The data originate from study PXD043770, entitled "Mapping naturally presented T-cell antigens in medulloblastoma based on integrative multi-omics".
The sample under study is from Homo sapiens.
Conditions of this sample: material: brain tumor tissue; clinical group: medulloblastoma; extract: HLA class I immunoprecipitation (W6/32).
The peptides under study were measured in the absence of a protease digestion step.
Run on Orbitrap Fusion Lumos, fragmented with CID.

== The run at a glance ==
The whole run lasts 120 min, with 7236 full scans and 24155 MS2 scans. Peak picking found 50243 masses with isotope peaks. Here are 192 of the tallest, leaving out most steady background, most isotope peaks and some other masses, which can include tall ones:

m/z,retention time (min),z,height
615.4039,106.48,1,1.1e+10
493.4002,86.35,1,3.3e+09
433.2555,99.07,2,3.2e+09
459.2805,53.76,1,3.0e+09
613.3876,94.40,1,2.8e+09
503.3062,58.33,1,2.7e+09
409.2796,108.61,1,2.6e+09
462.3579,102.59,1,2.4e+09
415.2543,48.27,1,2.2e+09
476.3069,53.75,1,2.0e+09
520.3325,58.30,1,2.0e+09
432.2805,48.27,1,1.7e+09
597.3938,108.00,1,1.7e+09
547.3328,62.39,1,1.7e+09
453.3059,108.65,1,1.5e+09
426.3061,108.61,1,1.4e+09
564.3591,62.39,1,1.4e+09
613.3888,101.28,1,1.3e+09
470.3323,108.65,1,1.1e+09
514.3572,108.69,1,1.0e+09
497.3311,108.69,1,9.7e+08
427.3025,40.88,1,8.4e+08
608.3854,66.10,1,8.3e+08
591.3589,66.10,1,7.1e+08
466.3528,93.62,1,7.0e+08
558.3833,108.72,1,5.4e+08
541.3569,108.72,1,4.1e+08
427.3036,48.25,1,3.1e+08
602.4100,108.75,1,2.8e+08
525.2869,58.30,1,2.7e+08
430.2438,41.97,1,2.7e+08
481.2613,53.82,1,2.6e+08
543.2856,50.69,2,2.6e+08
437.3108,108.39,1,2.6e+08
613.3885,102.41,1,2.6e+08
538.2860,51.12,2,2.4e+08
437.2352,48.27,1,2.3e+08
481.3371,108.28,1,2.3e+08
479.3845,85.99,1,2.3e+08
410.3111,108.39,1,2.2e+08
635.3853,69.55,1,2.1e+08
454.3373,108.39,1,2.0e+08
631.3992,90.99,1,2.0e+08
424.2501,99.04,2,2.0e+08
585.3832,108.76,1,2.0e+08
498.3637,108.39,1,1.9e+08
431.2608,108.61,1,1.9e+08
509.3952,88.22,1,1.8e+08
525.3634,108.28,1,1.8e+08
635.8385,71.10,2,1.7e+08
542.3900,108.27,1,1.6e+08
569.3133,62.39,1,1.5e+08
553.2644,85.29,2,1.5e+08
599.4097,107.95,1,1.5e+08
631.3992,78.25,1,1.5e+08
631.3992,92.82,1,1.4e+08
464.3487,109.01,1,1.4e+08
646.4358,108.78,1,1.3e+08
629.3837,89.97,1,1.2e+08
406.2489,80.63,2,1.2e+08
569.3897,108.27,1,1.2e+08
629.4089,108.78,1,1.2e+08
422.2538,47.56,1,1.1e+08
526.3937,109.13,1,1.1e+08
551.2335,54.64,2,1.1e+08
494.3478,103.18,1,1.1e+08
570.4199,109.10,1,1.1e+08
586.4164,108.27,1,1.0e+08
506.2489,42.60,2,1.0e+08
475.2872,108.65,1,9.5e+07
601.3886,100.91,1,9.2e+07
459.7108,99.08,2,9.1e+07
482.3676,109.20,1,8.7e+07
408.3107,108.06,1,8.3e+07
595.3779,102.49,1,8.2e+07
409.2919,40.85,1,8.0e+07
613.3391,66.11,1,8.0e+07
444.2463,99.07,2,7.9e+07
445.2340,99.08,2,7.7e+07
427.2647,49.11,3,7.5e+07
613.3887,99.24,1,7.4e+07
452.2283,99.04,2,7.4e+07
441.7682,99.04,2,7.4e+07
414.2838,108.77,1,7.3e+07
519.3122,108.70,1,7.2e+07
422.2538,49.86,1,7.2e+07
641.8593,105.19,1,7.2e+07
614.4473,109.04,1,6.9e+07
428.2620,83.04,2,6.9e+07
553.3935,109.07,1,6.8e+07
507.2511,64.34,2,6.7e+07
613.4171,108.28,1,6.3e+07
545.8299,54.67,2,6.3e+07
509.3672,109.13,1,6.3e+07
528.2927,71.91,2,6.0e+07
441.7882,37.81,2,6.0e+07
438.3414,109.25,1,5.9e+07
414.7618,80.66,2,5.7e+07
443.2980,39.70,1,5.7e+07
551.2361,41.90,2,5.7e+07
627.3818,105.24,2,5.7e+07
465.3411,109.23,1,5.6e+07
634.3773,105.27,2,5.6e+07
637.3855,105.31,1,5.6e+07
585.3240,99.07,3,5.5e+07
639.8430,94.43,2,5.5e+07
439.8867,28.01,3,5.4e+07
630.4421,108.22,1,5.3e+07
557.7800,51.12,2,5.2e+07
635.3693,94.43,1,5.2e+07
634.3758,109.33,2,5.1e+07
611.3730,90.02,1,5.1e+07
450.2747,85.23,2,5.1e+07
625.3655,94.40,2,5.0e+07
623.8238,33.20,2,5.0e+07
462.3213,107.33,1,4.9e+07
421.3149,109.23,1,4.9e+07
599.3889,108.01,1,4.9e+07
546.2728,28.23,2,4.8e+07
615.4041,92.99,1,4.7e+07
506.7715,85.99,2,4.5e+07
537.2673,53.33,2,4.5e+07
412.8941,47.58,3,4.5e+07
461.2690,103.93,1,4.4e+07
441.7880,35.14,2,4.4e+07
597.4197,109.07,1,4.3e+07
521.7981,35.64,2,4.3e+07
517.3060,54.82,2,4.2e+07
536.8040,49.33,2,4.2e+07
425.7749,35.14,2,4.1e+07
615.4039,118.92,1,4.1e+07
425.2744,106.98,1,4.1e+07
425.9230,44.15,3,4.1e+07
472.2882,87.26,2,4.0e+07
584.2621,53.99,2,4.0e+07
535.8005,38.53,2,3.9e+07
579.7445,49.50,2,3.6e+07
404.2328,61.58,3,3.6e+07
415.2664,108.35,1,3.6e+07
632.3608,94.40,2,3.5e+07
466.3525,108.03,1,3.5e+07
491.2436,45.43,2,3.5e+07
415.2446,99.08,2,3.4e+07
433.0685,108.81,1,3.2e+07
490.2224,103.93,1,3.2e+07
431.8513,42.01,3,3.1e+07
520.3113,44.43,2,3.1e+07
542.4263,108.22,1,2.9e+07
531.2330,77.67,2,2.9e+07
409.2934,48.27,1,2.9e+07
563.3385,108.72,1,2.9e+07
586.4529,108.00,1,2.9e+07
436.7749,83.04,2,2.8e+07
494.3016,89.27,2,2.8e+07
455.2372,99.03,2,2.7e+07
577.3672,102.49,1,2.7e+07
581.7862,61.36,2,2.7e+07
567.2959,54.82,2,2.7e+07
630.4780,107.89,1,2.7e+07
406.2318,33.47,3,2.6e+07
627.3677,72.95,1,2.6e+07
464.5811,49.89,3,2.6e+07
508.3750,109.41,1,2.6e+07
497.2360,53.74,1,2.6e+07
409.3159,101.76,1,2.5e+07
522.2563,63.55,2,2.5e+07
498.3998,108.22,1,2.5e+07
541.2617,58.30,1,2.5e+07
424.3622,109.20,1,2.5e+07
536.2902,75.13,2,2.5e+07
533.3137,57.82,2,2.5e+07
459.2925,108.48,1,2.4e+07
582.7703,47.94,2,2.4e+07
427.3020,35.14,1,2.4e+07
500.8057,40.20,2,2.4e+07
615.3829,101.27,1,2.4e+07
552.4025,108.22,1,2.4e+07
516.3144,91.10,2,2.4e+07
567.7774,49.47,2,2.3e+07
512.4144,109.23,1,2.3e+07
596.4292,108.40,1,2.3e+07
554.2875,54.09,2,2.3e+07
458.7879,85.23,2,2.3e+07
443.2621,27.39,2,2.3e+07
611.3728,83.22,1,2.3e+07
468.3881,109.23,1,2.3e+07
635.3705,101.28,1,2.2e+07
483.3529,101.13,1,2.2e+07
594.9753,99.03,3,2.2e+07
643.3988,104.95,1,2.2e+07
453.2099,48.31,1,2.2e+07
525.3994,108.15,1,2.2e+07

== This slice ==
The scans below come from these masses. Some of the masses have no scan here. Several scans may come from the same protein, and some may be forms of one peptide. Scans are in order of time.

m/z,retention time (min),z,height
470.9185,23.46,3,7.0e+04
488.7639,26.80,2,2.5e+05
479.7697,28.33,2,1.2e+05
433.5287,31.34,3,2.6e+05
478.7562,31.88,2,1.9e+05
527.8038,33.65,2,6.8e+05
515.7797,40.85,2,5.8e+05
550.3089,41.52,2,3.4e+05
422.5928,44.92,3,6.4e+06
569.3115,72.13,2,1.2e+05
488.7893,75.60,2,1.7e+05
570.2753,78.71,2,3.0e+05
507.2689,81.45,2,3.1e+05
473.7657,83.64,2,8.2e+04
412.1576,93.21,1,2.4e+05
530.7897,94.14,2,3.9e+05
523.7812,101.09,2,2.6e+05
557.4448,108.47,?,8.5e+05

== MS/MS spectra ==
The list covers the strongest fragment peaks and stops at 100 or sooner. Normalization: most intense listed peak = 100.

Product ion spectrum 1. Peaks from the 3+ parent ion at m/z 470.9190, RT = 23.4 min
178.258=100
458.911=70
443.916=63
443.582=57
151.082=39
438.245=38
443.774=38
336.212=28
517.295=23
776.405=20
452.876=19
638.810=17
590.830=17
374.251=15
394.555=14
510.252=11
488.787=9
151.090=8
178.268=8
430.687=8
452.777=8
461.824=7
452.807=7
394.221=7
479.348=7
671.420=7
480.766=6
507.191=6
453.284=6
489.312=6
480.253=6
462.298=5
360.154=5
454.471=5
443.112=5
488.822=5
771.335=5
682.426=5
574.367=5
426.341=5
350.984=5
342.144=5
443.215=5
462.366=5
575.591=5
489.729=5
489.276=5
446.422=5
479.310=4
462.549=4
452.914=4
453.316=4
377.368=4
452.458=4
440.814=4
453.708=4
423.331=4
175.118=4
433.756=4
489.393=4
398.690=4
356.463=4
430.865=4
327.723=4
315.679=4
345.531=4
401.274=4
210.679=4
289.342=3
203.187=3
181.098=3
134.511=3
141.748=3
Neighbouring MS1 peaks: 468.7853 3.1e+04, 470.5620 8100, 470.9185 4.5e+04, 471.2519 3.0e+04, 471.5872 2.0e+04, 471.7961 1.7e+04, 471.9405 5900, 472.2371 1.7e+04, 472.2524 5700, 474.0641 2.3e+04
Peptide matches:
  ETFM(ox)SKPSIAKR	99%
Annotated peaks:
175.118  y1
336.212  y6^2+
360.154  b3-H2O
374.251  y3
394.221  y10^3+
443.774  y8^2+
453.708  b8-H2O^2+
507.191  b4-H2O
510.252  b9-H2O^2+
517.295  y9^2+
574.367  y5
590.830  y10^2+
671.420  y6

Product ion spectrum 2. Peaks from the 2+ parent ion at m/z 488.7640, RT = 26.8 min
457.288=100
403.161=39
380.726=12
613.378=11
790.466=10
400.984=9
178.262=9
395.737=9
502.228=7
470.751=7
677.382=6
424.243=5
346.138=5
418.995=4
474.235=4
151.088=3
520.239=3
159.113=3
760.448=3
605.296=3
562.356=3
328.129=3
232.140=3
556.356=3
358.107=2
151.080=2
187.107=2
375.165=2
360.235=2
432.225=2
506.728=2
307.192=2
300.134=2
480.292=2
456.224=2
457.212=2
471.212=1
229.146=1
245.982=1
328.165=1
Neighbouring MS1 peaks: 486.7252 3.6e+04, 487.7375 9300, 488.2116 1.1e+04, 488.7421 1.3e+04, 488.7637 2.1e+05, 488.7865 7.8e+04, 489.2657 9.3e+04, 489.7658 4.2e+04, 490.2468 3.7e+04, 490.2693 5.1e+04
Peptide matches:
  ESFGVPKGR	99%
Annotated peaks:
229.146  y4^2+
232.140  y2
307.192  y6^2+
346.138  b3-H2O
360.235  y3
380.726  y7^2+
403.161  b4-H2O
424.243  y8^2+
457.288  y4
502.228  b5-H2O
520.239  b5
556.356  y5
613.378  y6
760.448  y7

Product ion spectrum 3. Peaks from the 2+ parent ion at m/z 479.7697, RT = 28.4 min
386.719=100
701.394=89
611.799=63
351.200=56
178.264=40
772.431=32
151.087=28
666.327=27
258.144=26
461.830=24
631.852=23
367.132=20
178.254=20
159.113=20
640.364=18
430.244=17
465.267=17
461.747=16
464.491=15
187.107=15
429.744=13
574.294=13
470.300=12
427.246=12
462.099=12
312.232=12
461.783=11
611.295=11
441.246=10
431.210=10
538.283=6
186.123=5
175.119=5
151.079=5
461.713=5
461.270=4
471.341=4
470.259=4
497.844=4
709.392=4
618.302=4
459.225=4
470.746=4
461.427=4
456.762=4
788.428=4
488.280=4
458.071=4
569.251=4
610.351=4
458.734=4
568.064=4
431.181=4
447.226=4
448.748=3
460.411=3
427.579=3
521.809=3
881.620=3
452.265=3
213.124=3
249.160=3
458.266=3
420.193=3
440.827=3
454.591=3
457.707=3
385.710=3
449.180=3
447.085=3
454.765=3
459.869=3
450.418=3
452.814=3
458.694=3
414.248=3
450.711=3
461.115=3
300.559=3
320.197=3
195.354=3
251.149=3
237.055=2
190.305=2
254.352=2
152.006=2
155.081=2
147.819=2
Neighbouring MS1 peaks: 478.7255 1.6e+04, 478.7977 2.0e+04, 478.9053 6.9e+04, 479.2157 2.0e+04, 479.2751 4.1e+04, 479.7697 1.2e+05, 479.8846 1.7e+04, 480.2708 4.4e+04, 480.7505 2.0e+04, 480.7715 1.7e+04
Peptide matches: none found

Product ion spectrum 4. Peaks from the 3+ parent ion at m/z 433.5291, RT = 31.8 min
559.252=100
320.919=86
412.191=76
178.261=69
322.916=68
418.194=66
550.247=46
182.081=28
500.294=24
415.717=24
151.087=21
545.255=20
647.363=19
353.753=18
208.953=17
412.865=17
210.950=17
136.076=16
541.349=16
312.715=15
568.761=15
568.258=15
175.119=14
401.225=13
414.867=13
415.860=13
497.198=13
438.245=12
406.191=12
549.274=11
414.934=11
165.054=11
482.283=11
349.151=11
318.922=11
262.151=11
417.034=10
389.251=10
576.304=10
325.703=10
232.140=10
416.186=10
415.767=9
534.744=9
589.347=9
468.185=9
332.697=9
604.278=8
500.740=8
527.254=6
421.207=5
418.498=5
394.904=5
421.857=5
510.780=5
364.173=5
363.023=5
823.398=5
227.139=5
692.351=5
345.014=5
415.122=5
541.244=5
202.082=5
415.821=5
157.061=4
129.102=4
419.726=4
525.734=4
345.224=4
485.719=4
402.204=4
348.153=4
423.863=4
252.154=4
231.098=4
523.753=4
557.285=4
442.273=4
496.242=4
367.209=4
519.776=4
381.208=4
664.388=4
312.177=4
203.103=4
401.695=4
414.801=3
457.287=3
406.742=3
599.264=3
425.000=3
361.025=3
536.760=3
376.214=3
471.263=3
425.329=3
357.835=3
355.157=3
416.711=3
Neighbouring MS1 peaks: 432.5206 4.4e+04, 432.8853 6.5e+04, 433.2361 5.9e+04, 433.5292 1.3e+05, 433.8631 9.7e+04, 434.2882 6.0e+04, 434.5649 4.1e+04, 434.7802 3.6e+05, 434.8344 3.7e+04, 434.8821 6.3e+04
Peptide matches:
  TEHEPTKM(ox)FY	99%
Annotated peaks:
136.076  imm Y
182.081  y1
203.103  a2
231.098  b2
348.153  b6^2+
401.695  y6^2+
485.719  b8^2+
497.198  b4
525.734  y8-H2O^2+
534.744  y8^2+
550.247  b9-H2O^2+
559.252  b9^2+
599.264  y9^2+
604.278  y4
823.398  b7

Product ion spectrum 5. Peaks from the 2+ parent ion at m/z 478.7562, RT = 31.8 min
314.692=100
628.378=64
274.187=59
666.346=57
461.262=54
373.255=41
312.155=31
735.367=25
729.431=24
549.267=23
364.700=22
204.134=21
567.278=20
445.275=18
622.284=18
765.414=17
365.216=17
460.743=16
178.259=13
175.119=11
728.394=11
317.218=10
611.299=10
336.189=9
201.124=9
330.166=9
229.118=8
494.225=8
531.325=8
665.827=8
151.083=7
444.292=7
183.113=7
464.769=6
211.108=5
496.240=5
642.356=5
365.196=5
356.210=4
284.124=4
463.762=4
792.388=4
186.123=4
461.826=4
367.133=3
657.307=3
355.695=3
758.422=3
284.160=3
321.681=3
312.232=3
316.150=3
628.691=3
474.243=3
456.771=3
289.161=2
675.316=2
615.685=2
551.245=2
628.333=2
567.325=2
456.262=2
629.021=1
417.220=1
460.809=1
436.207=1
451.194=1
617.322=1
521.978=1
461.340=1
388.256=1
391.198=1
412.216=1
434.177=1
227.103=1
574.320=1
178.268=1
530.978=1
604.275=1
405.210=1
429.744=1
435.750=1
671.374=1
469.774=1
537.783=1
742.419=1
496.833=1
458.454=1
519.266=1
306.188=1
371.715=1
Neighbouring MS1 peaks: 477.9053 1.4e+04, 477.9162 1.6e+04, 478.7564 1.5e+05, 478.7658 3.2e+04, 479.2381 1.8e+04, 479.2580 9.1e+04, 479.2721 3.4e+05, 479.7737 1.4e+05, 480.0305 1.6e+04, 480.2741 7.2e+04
Peptide matches:
  EVGPEGALGK	99%
Annotated peaks:
186.123  y2-H2O
201.124  a2
204.134  y2
211.108  b2-H2O
229.118  b2
317.218  y3
336.189  y7^2+
355.695  y8-H2O^2+
364.700  y8^2+
388.256  y4
445.275  y5
494.225  b5-H2O
551.245  b6-H2O
574.320  y6
622.284  b7-H2O
671.374  y7
728.394  y8
735.367  b8-H2O
792.388  b9-H2O
Probably mixed in: EVTPSAVVR, charge 2, m/z 479.27; its peaks: y1 175.119, y2 274.187, b3 330.166, y3 373.255, y4 444.292, y5 531.325, y6 628.378

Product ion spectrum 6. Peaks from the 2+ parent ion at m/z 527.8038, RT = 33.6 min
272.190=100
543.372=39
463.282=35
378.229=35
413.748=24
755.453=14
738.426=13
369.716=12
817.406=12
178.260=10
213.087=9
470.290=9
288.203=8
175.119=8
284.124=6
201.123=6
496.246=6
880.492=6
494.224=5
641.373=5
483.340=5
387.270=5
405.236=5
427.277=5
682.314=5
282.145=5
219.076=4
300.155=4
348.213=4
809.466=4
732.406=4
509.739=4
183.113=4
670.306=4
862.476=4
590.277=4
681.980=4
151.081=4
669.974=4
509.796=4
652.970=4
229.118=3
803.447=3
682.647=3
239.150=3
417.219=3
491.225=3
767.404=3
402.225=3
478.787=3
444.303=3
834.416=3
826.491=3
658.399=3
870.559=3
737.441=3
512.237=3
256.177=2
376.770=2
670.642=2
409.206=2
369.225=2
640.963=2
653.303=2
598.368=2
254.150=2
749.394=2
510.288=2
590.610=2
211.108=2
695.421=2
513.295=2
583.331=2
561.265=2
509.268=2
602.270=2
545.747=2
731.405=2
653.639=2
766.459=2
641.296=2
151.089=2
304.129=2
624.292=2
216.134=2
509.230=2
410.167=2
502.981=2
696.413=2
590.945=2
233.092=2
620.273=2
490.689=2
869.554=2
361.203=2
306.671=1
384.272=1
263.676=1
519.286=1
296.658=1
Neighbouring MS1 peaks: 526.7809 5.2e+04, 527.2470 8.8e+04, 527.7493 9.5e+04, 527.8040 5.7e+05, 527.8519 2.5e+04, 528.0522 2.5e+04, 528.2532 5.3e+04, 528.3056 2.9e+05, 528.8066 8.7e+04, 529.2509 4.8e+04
Peptide matches:
  EVAPDVRLR	99%
Annotated peaks:
175.119  y1
201.123  a2
211.108  b2-H2O
213.087  int PD
229.118  b2
256.177  int VR
263.676  y4-NH3^2+
272.190  y4^2+
282.145  b3-H2O
284.124  int APD
288.203  y2
300.155  b3
369.225  y6-H2O^2+
369.716  y6-NH3^2+
378.229  y6^2+
405.236  y7-NH3^2+
413.748  y7^2+
427.277  y3-NH3
444.303  y3
463.282  y8^2+
494.224  b5-H2O
512.237  b5
519.286  precursor-NH3^2+
543.372  y4
641.373  y5-NH3
658.399  y5
737.441  y6-H2O
738.426  y6-NH3
749.394  b7-H2O
755.453  y6
767.404  b7
809.466  y7-NH3
826.491  y7
862.476  b8-H2O
880.492  b8

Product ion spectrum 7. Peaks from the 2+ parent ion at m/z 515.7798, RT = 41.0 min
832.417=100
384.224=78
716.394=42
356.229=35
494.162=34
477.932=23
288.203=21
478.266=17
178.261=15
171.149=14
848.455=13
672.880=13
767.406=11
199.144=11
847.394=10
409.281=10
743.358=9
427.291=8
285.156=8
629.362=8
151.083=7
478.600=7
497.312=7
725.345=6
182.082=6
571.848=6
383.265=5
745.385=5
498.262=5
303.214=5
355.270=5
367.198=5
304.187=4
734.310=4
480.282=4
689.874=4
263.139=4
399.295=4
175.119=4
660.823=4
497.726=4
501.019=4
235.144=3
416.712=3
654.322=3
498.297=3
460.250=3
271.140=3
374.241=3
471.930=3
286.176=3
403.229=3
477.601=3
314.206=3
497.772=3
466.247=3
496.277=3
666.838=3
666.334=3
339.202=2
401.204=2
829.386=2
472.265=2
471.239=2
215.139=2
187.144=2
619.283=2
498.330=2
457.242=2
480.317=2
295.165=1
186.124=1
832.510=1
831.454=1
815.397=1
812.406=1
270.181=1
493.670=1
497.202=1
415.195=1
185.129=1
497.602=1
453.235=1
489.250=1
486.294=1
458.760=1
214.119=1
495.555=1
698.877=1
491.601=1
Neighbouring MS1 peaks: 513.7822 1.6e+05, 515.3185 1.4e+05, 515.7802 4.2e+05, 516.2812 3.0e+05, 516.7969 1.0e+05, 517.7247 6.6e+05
Peptide matches:
  VVSDLNDLR	99%
Annotated peaks:
171.149  a2
175.119  y1
199.144  b2
286.176  b3
288.203  y2
401.204  b4
403.229  y3
416.712  y7^2+
457.242  y8-H2O^2+
466.247  y8^2+
496.277  b5-H2O
725.345  b7-H2O
743.358  b7
745.385  y6
815.397  y7-NH3
832.417  y7

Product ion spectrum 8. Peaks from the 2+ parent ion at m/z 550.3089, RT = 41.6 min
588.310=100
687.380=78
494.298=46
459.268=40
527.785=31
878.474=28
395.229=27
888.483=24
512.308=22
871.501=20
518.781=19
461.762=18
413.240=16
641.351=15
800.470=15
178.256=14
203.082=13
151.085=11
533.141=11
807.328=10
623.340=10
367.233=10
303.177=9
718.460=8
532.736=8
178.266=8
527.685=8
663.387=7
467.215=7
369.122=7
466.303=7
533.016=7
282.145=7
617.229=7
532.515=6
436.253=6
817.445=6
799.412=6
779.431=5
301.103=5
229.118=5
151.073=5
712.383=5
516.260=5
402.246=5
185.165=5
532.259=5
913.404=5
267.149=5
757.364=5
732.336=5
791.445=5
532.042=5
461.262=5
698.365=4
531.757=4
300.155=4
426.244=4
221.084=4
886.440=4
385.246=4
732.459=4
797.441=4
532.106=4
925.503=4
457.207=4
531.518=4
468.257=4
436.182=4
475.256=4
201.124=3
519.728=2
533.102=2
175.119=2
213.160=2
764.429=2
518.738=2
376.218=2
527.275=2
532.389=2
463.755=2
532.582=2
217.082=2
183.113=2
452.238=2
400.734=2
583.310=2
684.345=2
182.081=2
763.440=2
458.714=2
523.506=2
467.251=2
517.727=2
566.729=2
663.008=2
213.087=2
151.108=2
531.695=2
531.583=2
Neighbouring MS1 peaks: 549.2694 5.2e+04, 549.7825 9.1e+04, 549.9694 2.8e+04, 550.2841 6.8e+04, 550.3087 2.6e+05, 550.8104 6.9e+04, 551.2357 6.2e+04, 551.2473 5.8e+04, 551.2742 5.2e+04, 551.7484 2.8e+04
Peptide matches:
  EVALVEGVQR	99%
Annotated peaks:
175.119  y1
185.165  int LV-CO
201.124  a2
213.160  int LV
229.118  b2
282.145  b3-H2O
300.155  b3
303.177  y2
385.246  a4
395.229  b4-H2O
400.734  y7^2+
402.246  y3
413.240  b4
436.253  y8^2+
459.268  y4
494.298  b5-H2O
512.308  b5
588.310  y5
623.340  b6-H2O
641.351  b6
687.380  y6
779.431  b8-H2O
797.441  b8
800.470  y7
871.501  y8
925.503  b9

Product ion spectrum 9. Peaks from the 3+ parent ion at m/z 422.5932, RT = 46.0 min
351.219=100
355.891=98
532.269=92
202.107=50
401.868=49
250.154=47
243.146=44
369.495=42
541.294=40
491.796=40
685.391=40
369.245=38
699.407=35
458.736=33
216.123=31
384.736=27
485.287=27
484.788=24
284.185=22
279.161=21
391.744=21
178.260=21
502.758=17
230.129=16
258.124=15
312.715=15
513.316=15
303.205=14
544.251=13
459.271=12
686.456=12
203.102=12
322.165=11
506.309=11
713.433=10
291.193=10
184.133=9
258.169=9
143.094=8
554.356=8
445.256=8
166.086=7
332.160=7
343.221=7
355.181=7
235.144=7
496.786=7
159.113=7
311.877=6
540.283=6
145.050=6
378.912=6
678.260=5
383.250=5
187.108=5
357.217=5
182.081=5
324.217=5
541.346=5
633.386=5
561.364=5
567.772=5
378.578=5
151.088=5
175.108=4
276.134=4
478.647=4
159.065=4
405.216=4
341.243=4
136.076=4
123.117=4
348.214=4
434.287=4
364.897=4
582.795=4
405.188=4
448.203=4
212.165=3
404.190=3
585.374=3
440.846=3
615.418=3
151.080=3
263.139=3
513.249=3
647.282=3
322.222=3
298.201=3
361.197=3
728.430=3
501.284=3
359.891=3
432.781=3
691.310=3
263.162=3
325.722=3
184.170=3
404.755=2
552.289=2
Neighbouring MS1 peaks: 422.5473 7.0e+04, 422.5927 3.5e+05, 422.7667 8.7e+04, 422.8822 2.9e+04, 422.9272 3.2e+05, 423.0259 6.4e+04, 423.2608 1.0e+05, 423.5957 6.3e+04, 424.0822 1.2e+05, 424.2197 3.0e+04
Peptide matches: unassigned

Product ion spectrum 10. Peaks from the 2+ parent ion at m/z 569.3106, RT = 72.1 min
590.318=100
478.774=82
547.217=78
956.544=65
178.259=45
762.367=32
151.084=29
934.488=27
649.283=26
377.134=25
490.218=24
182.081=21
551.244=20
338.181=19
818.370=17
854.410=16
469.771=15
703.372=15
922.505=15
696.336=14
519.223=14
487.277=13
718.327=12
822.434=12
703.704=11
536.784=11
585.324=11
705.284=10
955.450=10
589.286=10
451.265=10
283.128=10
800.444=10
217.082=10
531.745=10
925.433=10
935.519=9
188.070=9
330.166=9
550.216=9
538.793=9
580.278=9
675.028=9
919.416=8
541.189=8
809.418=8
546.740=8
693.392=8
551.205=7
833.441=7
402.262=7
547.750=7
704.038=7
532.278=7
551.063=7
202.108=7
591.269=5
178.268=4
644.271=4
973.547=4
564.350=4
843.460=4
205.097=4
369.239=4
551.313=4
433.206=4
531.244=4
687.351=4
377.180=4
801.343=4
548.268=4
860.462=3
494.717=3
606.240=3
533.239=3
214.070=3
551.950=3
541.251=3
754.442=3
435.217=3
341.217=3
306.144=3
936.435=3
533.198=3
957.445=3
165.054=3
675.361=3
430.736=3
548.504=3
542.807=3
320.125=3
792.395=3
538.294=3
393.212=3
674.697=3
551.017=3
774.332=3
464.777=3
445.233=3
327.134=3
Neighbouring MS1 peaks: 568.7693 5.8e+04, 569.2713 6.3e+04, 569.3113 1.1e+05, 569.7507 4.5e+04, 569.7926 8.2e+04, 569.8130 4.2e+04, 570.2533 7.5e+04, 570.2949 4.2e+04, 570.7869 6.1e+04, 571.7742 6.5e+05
Peptide matches:
  TTLEELLRY	99%
Annotated peaks:
182.081  y1
338.181  y2
445.233  b4
451.265  y3
469.771  b8-H2O^2+
478.774  b8^2+
564.350  y4
687.351  b6
693.392  y5
800.444  b7
822.434  y6
935.519  y7
956.544  b8
Probably mixed in: YYGYPPLTY, charge 2, m/z 568.77; its peaks: y2 283.128, b2 327.134, b4 547.217, y5 590.318, b5 644.271, b7 854.410, b8 955.450

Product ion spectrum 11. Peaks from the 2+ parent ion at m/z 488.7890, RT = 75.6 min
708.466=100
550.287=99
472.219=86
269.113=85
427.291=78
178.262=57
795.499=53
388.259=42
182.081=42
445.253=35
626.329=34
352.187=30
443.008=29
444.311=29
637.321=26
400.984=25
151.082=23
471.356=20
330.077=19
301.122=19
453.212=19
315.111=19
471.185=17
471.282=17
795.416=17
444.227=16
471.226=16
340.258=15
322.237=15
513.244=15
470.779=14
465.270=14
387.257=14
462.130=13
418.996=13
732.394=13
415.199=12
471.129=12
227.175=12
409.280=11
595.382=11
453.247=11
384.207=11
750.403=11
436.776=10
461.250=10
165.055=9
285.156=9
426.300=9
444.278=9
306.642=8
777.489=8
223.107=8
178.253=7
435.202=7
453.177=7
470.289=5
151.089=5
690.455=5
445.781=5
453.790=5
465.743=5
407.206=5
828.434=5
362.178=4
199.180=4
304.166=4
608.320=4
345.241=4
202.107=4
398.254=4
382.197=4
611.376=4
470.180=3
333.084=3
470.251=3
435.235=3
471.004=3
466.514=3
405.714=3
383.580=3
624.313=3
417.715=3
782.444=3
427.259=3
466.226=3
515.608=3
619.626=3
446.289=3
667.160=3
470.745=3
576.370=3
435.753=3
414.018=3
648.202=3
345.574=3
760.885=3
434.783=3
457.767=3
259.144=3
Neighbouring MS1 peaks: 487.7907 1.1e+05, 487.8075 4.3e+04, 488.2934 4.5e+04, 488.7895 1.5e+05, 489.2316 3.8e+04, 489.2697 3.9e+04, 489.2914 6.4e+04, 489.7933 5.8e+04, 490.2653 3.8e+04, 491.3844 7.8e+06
Peptide matches:
  ILLSPALSY	99%
Annotated peaks:
182.081  y1
199.180  a2
227.175  b2
269.113  y2
340.258  b3
382.197  y3
409.280  b4-H2O
427.291  b4
550.287  y5
595.382  b6
637.321  y6
690.455  b7-H2O
708.466  b7
732.394  y7-H2O
750.403  y7
777.489  b8-H2O
795.499  b8

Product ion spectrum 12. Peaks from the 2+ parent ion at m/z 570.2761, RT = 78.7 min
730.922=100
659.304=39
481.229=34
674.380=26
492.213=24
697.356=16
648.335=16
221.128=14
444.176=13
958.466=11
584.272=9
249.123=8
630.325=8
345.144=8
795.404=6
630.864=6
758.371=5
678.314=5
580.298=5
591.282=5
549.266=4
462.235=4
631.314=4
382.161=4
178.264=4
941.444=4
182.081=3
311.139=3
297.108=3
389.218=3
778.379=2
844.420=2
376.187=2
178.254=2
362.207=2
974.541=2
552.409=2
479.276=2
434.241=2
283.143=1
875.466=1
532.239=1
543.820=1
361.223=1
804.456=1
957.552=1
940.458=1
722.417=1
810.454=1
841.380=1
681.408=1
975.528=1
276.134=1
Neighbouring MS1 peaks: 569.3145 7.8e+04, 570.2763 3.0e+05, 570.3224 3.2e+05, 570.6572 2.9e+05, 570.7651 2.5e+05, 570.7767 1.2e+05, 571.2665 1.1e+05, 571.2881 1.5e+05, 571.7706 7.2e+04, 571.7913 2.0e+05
Peptide matches:
  ALNYSVFYY	99%
Annotated peaks:
182.081  y1
345.144  y2
434.241  a4
462.235  b4
492.213  y3
532.239  b5-NH3
549.266  b5
591.282  y4
630.325  b6-H2O
631.314  b6-NH3
648.335  b6
678.314  y5
778.379  b7-NH3
795.404  b7
841.380  y6
940.458  b8-H2O
941.444  b8-NH3
958.466  b8
Probably mixed in: AEPDFVVTDF, charge 2, m/z 570.27; its peaks: y3 382.161, y4 481.229, y5 580.298, b6 659.304, b7 758.371

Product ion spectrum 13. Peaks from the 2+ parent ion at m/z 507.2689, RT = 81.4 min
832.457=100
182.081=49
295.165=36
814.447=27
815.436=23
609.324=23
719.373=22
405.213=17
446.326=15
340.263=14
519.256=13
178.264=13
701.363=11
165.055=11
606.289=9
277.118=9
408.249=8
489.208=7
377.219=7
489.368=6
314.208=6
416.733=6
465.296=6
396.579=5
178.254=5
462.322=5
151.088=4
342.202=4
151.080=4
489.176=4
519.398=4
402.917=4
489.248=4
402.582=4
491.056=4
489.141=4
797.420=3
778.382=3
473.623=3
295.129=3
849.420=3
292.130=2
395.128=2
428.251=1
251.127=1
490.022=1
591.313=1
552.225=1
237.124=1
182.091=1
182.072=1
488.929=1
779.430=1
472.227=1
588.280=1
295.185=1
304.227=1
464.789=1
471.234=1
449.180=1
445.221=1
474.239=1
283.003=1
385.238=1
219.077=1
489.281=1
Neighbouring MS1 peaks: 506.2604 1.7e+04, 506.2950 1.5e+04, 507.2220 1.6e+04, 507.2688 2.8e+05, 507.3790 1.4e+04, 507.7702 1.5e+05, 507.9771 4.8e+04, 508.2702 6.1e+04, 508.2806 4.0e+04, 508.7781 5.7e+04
Peptide matches:
  SFGINSILY	99%
Annotated peaks:
182.081  y1
292.130  b3
295.165  y2
314.208  int SIL
377.219  a4
405.213  b4
408.249  y3
428.251  int INSI
519.256  b5
588.280  b6-H2O
591.313  y5-H2O
606.289  b6
609.324  y5
701.363  b7-H2O
719.373  b7
779.430  y7
814.447  b8-H2O
815.436  b8-NH3
832.457  b8

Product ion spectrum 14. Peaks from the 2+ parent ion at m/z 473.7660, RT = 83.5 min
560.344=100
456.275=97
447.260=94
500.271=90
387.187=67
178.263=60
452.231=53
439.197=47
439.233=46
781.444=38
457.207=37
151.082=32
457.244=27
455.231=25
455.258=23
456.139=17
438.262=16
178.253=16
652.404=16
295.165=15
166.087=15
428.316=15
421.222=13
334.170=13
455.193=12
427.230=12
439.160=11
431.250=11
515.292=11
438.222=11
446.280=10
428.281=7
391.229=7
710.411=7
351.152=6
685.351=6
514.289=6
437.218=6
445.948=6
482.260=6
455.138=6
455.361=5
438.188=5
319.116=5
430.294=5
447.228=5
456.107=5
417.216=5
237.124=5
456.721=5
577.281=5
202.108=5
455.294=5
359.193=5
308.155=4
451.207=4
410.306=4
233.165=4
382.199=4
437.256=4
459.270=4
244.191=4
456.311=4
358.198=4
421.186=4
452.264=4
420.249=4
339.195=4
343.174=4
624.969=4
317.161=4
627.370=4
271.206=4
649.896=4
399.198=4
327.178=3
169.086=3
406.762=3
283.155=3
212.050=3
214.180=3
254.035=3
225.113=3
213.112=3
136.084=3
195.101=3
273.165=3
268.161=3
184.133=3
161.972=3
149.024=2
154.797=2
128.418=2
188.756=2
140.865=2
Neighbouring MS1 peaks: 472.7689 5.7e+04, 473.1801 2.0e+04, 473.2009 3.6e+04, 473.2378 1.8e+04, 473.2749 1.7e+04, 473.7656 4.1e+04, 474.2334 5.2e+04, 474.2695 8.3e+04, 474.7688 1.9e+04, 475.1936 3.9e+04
Peptide matches:
  STPTLIPAF	99%
Annotated peaks:
166.087  y1
237.124  y2
359.193  a4
387.187  b4
447.260  y4
482.260  b5-H2O
500.271  b5
560.344  y5
710.411  b7
781.444  b8

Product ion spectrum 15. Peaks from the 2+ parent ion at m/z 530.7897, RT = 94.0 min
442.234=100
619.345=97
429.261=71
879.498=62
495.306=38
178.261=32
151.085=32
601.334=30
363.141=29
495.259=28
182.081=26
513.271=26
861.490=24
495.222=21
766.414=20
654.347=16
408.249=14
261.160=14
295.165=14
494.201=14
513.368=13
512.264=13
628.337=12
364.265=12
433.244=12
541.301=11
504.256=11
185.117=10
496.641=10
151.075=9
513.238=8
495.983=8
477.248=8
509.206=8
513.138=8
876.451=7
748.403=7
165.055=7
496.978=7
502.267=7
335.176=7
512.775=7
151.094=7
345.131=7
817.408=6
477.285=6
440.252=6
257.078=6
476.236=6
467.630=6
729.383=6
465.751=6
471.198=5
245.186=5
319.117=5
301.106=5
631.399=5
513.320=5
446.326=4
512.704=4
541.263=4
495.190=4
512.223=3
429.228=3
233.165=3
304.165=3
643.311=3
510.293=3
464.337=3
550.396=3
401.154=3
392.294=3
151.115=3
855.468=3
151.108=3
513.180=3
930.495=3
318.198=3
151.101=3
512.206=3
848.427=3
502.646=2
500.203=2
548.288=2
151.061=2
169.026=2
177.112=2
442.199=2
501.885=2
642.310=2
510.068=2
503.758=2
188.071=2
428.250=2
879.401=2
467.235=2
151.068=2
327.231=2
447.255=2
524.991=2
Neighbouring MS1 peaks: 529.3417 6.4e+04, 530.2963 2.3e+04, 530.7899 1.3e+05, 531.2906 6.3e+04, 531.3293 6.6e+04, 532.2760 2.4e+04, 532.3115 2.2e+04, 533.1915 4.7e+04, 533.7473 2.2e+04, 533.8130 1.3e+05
Peptide matches:
  ALFTSVFLY	99%
Annotated peaks:
182.081  y1
295.165  y2
433.244  b4
442.234  y3
502.267  b5-H2O
541.301  y4
601.334  b6-H2O
619.345  b6
628.337  y5
729.383  y6
748.403  b7-H2O
766.414  b7
861.490  b8-H2O
876.451  y7
879.498  b8

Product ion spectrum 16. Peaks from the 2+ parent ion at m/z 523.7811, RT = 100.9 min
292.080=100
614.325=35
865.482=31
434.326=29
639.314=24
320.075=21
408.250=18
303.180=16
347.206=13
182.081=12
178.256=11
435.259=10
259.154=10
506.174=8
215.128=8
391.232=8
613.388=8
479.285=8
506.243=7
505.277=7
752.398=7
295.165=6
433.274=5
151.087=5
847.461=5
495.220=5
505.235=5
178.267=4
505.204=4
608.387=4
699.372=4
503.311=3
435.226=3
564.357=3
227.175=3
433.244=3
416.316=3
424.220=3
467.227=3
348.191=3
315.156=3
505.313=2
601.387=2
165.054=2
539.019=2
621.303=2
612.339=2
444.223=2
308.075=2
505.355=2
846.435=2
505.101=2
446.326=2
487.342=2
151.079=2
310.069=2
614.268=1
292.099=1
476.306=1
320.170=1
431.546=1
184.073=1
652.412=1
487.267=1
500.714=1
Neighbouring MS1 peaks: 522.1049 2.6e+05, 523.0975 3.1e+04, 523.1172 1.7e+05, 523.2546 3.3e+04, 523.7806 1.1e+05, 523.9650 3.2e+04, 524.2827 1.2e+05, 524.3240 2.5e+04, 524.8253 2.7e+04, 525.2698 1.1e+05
Peptide matches:
  SLFSGFLLY	99%
Annotated peaks:
182.081  y1
295.165  y2
348.191  b3
408.250  y3
435.226  b4
612.339  y5
621.303  b6-H2O
639.314  b6
699.372  y6
752.398  b7
846.435  y7
865.482  b8

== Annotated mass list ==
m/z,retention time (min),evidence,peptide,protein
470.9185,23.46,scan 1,ETFM(ox)SKPSIAKR,SRGAP2 (or a close relative)
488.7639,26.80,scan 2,ESFGVPKGR,DGKD
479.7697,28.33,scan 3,unlabelled,-
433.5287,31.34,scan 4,TEHEPTKM(ox)FY,PBRM1
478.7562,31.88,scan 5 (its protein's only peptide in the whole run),EVGPEGALGK,RILPL2 (rests on one peptide)
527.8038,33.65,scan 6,EVAPDVRLR,TLN1
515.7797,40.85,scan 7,VVSDLNDLR,HEATR5B (or a close relative)
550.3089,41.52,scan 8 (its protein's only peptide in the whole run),EVALVEGVQR,ATP11A (rests on one peptide)
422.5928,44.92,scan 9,unlabelled,-
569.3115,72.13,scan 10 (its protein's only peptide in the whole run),TTLEELLRY,SEMA6C (rests on one peptide)
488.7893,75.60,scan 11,ILLSPALSY,PBRM1
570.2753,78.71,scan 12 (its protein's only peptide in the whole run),ALNYSVFYY,YWHAG (rests on one peptide)
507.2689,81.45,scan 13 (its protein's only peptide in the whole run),SFGINSILY,MAD2L1 (rests on one peptide)
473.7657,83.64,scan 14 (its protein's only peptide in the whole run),STPTLIPAF,BCORL1 (rests on one peptide)
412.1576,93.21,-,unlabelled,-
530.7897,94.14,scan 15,ALFTSVFLY,TMEM201
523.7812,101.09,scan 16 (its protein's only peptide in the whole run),SLFSGFLLY,C1QTNF7 (rests on one peptide)
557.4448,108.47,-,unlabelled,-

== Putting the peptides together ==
- Scans 4 and 11: 2 peptides of Protein polybromo-1 (PBRM1, Q86U86). These scans cover residues 885-893 and 1202-1211 of its 1689 residues.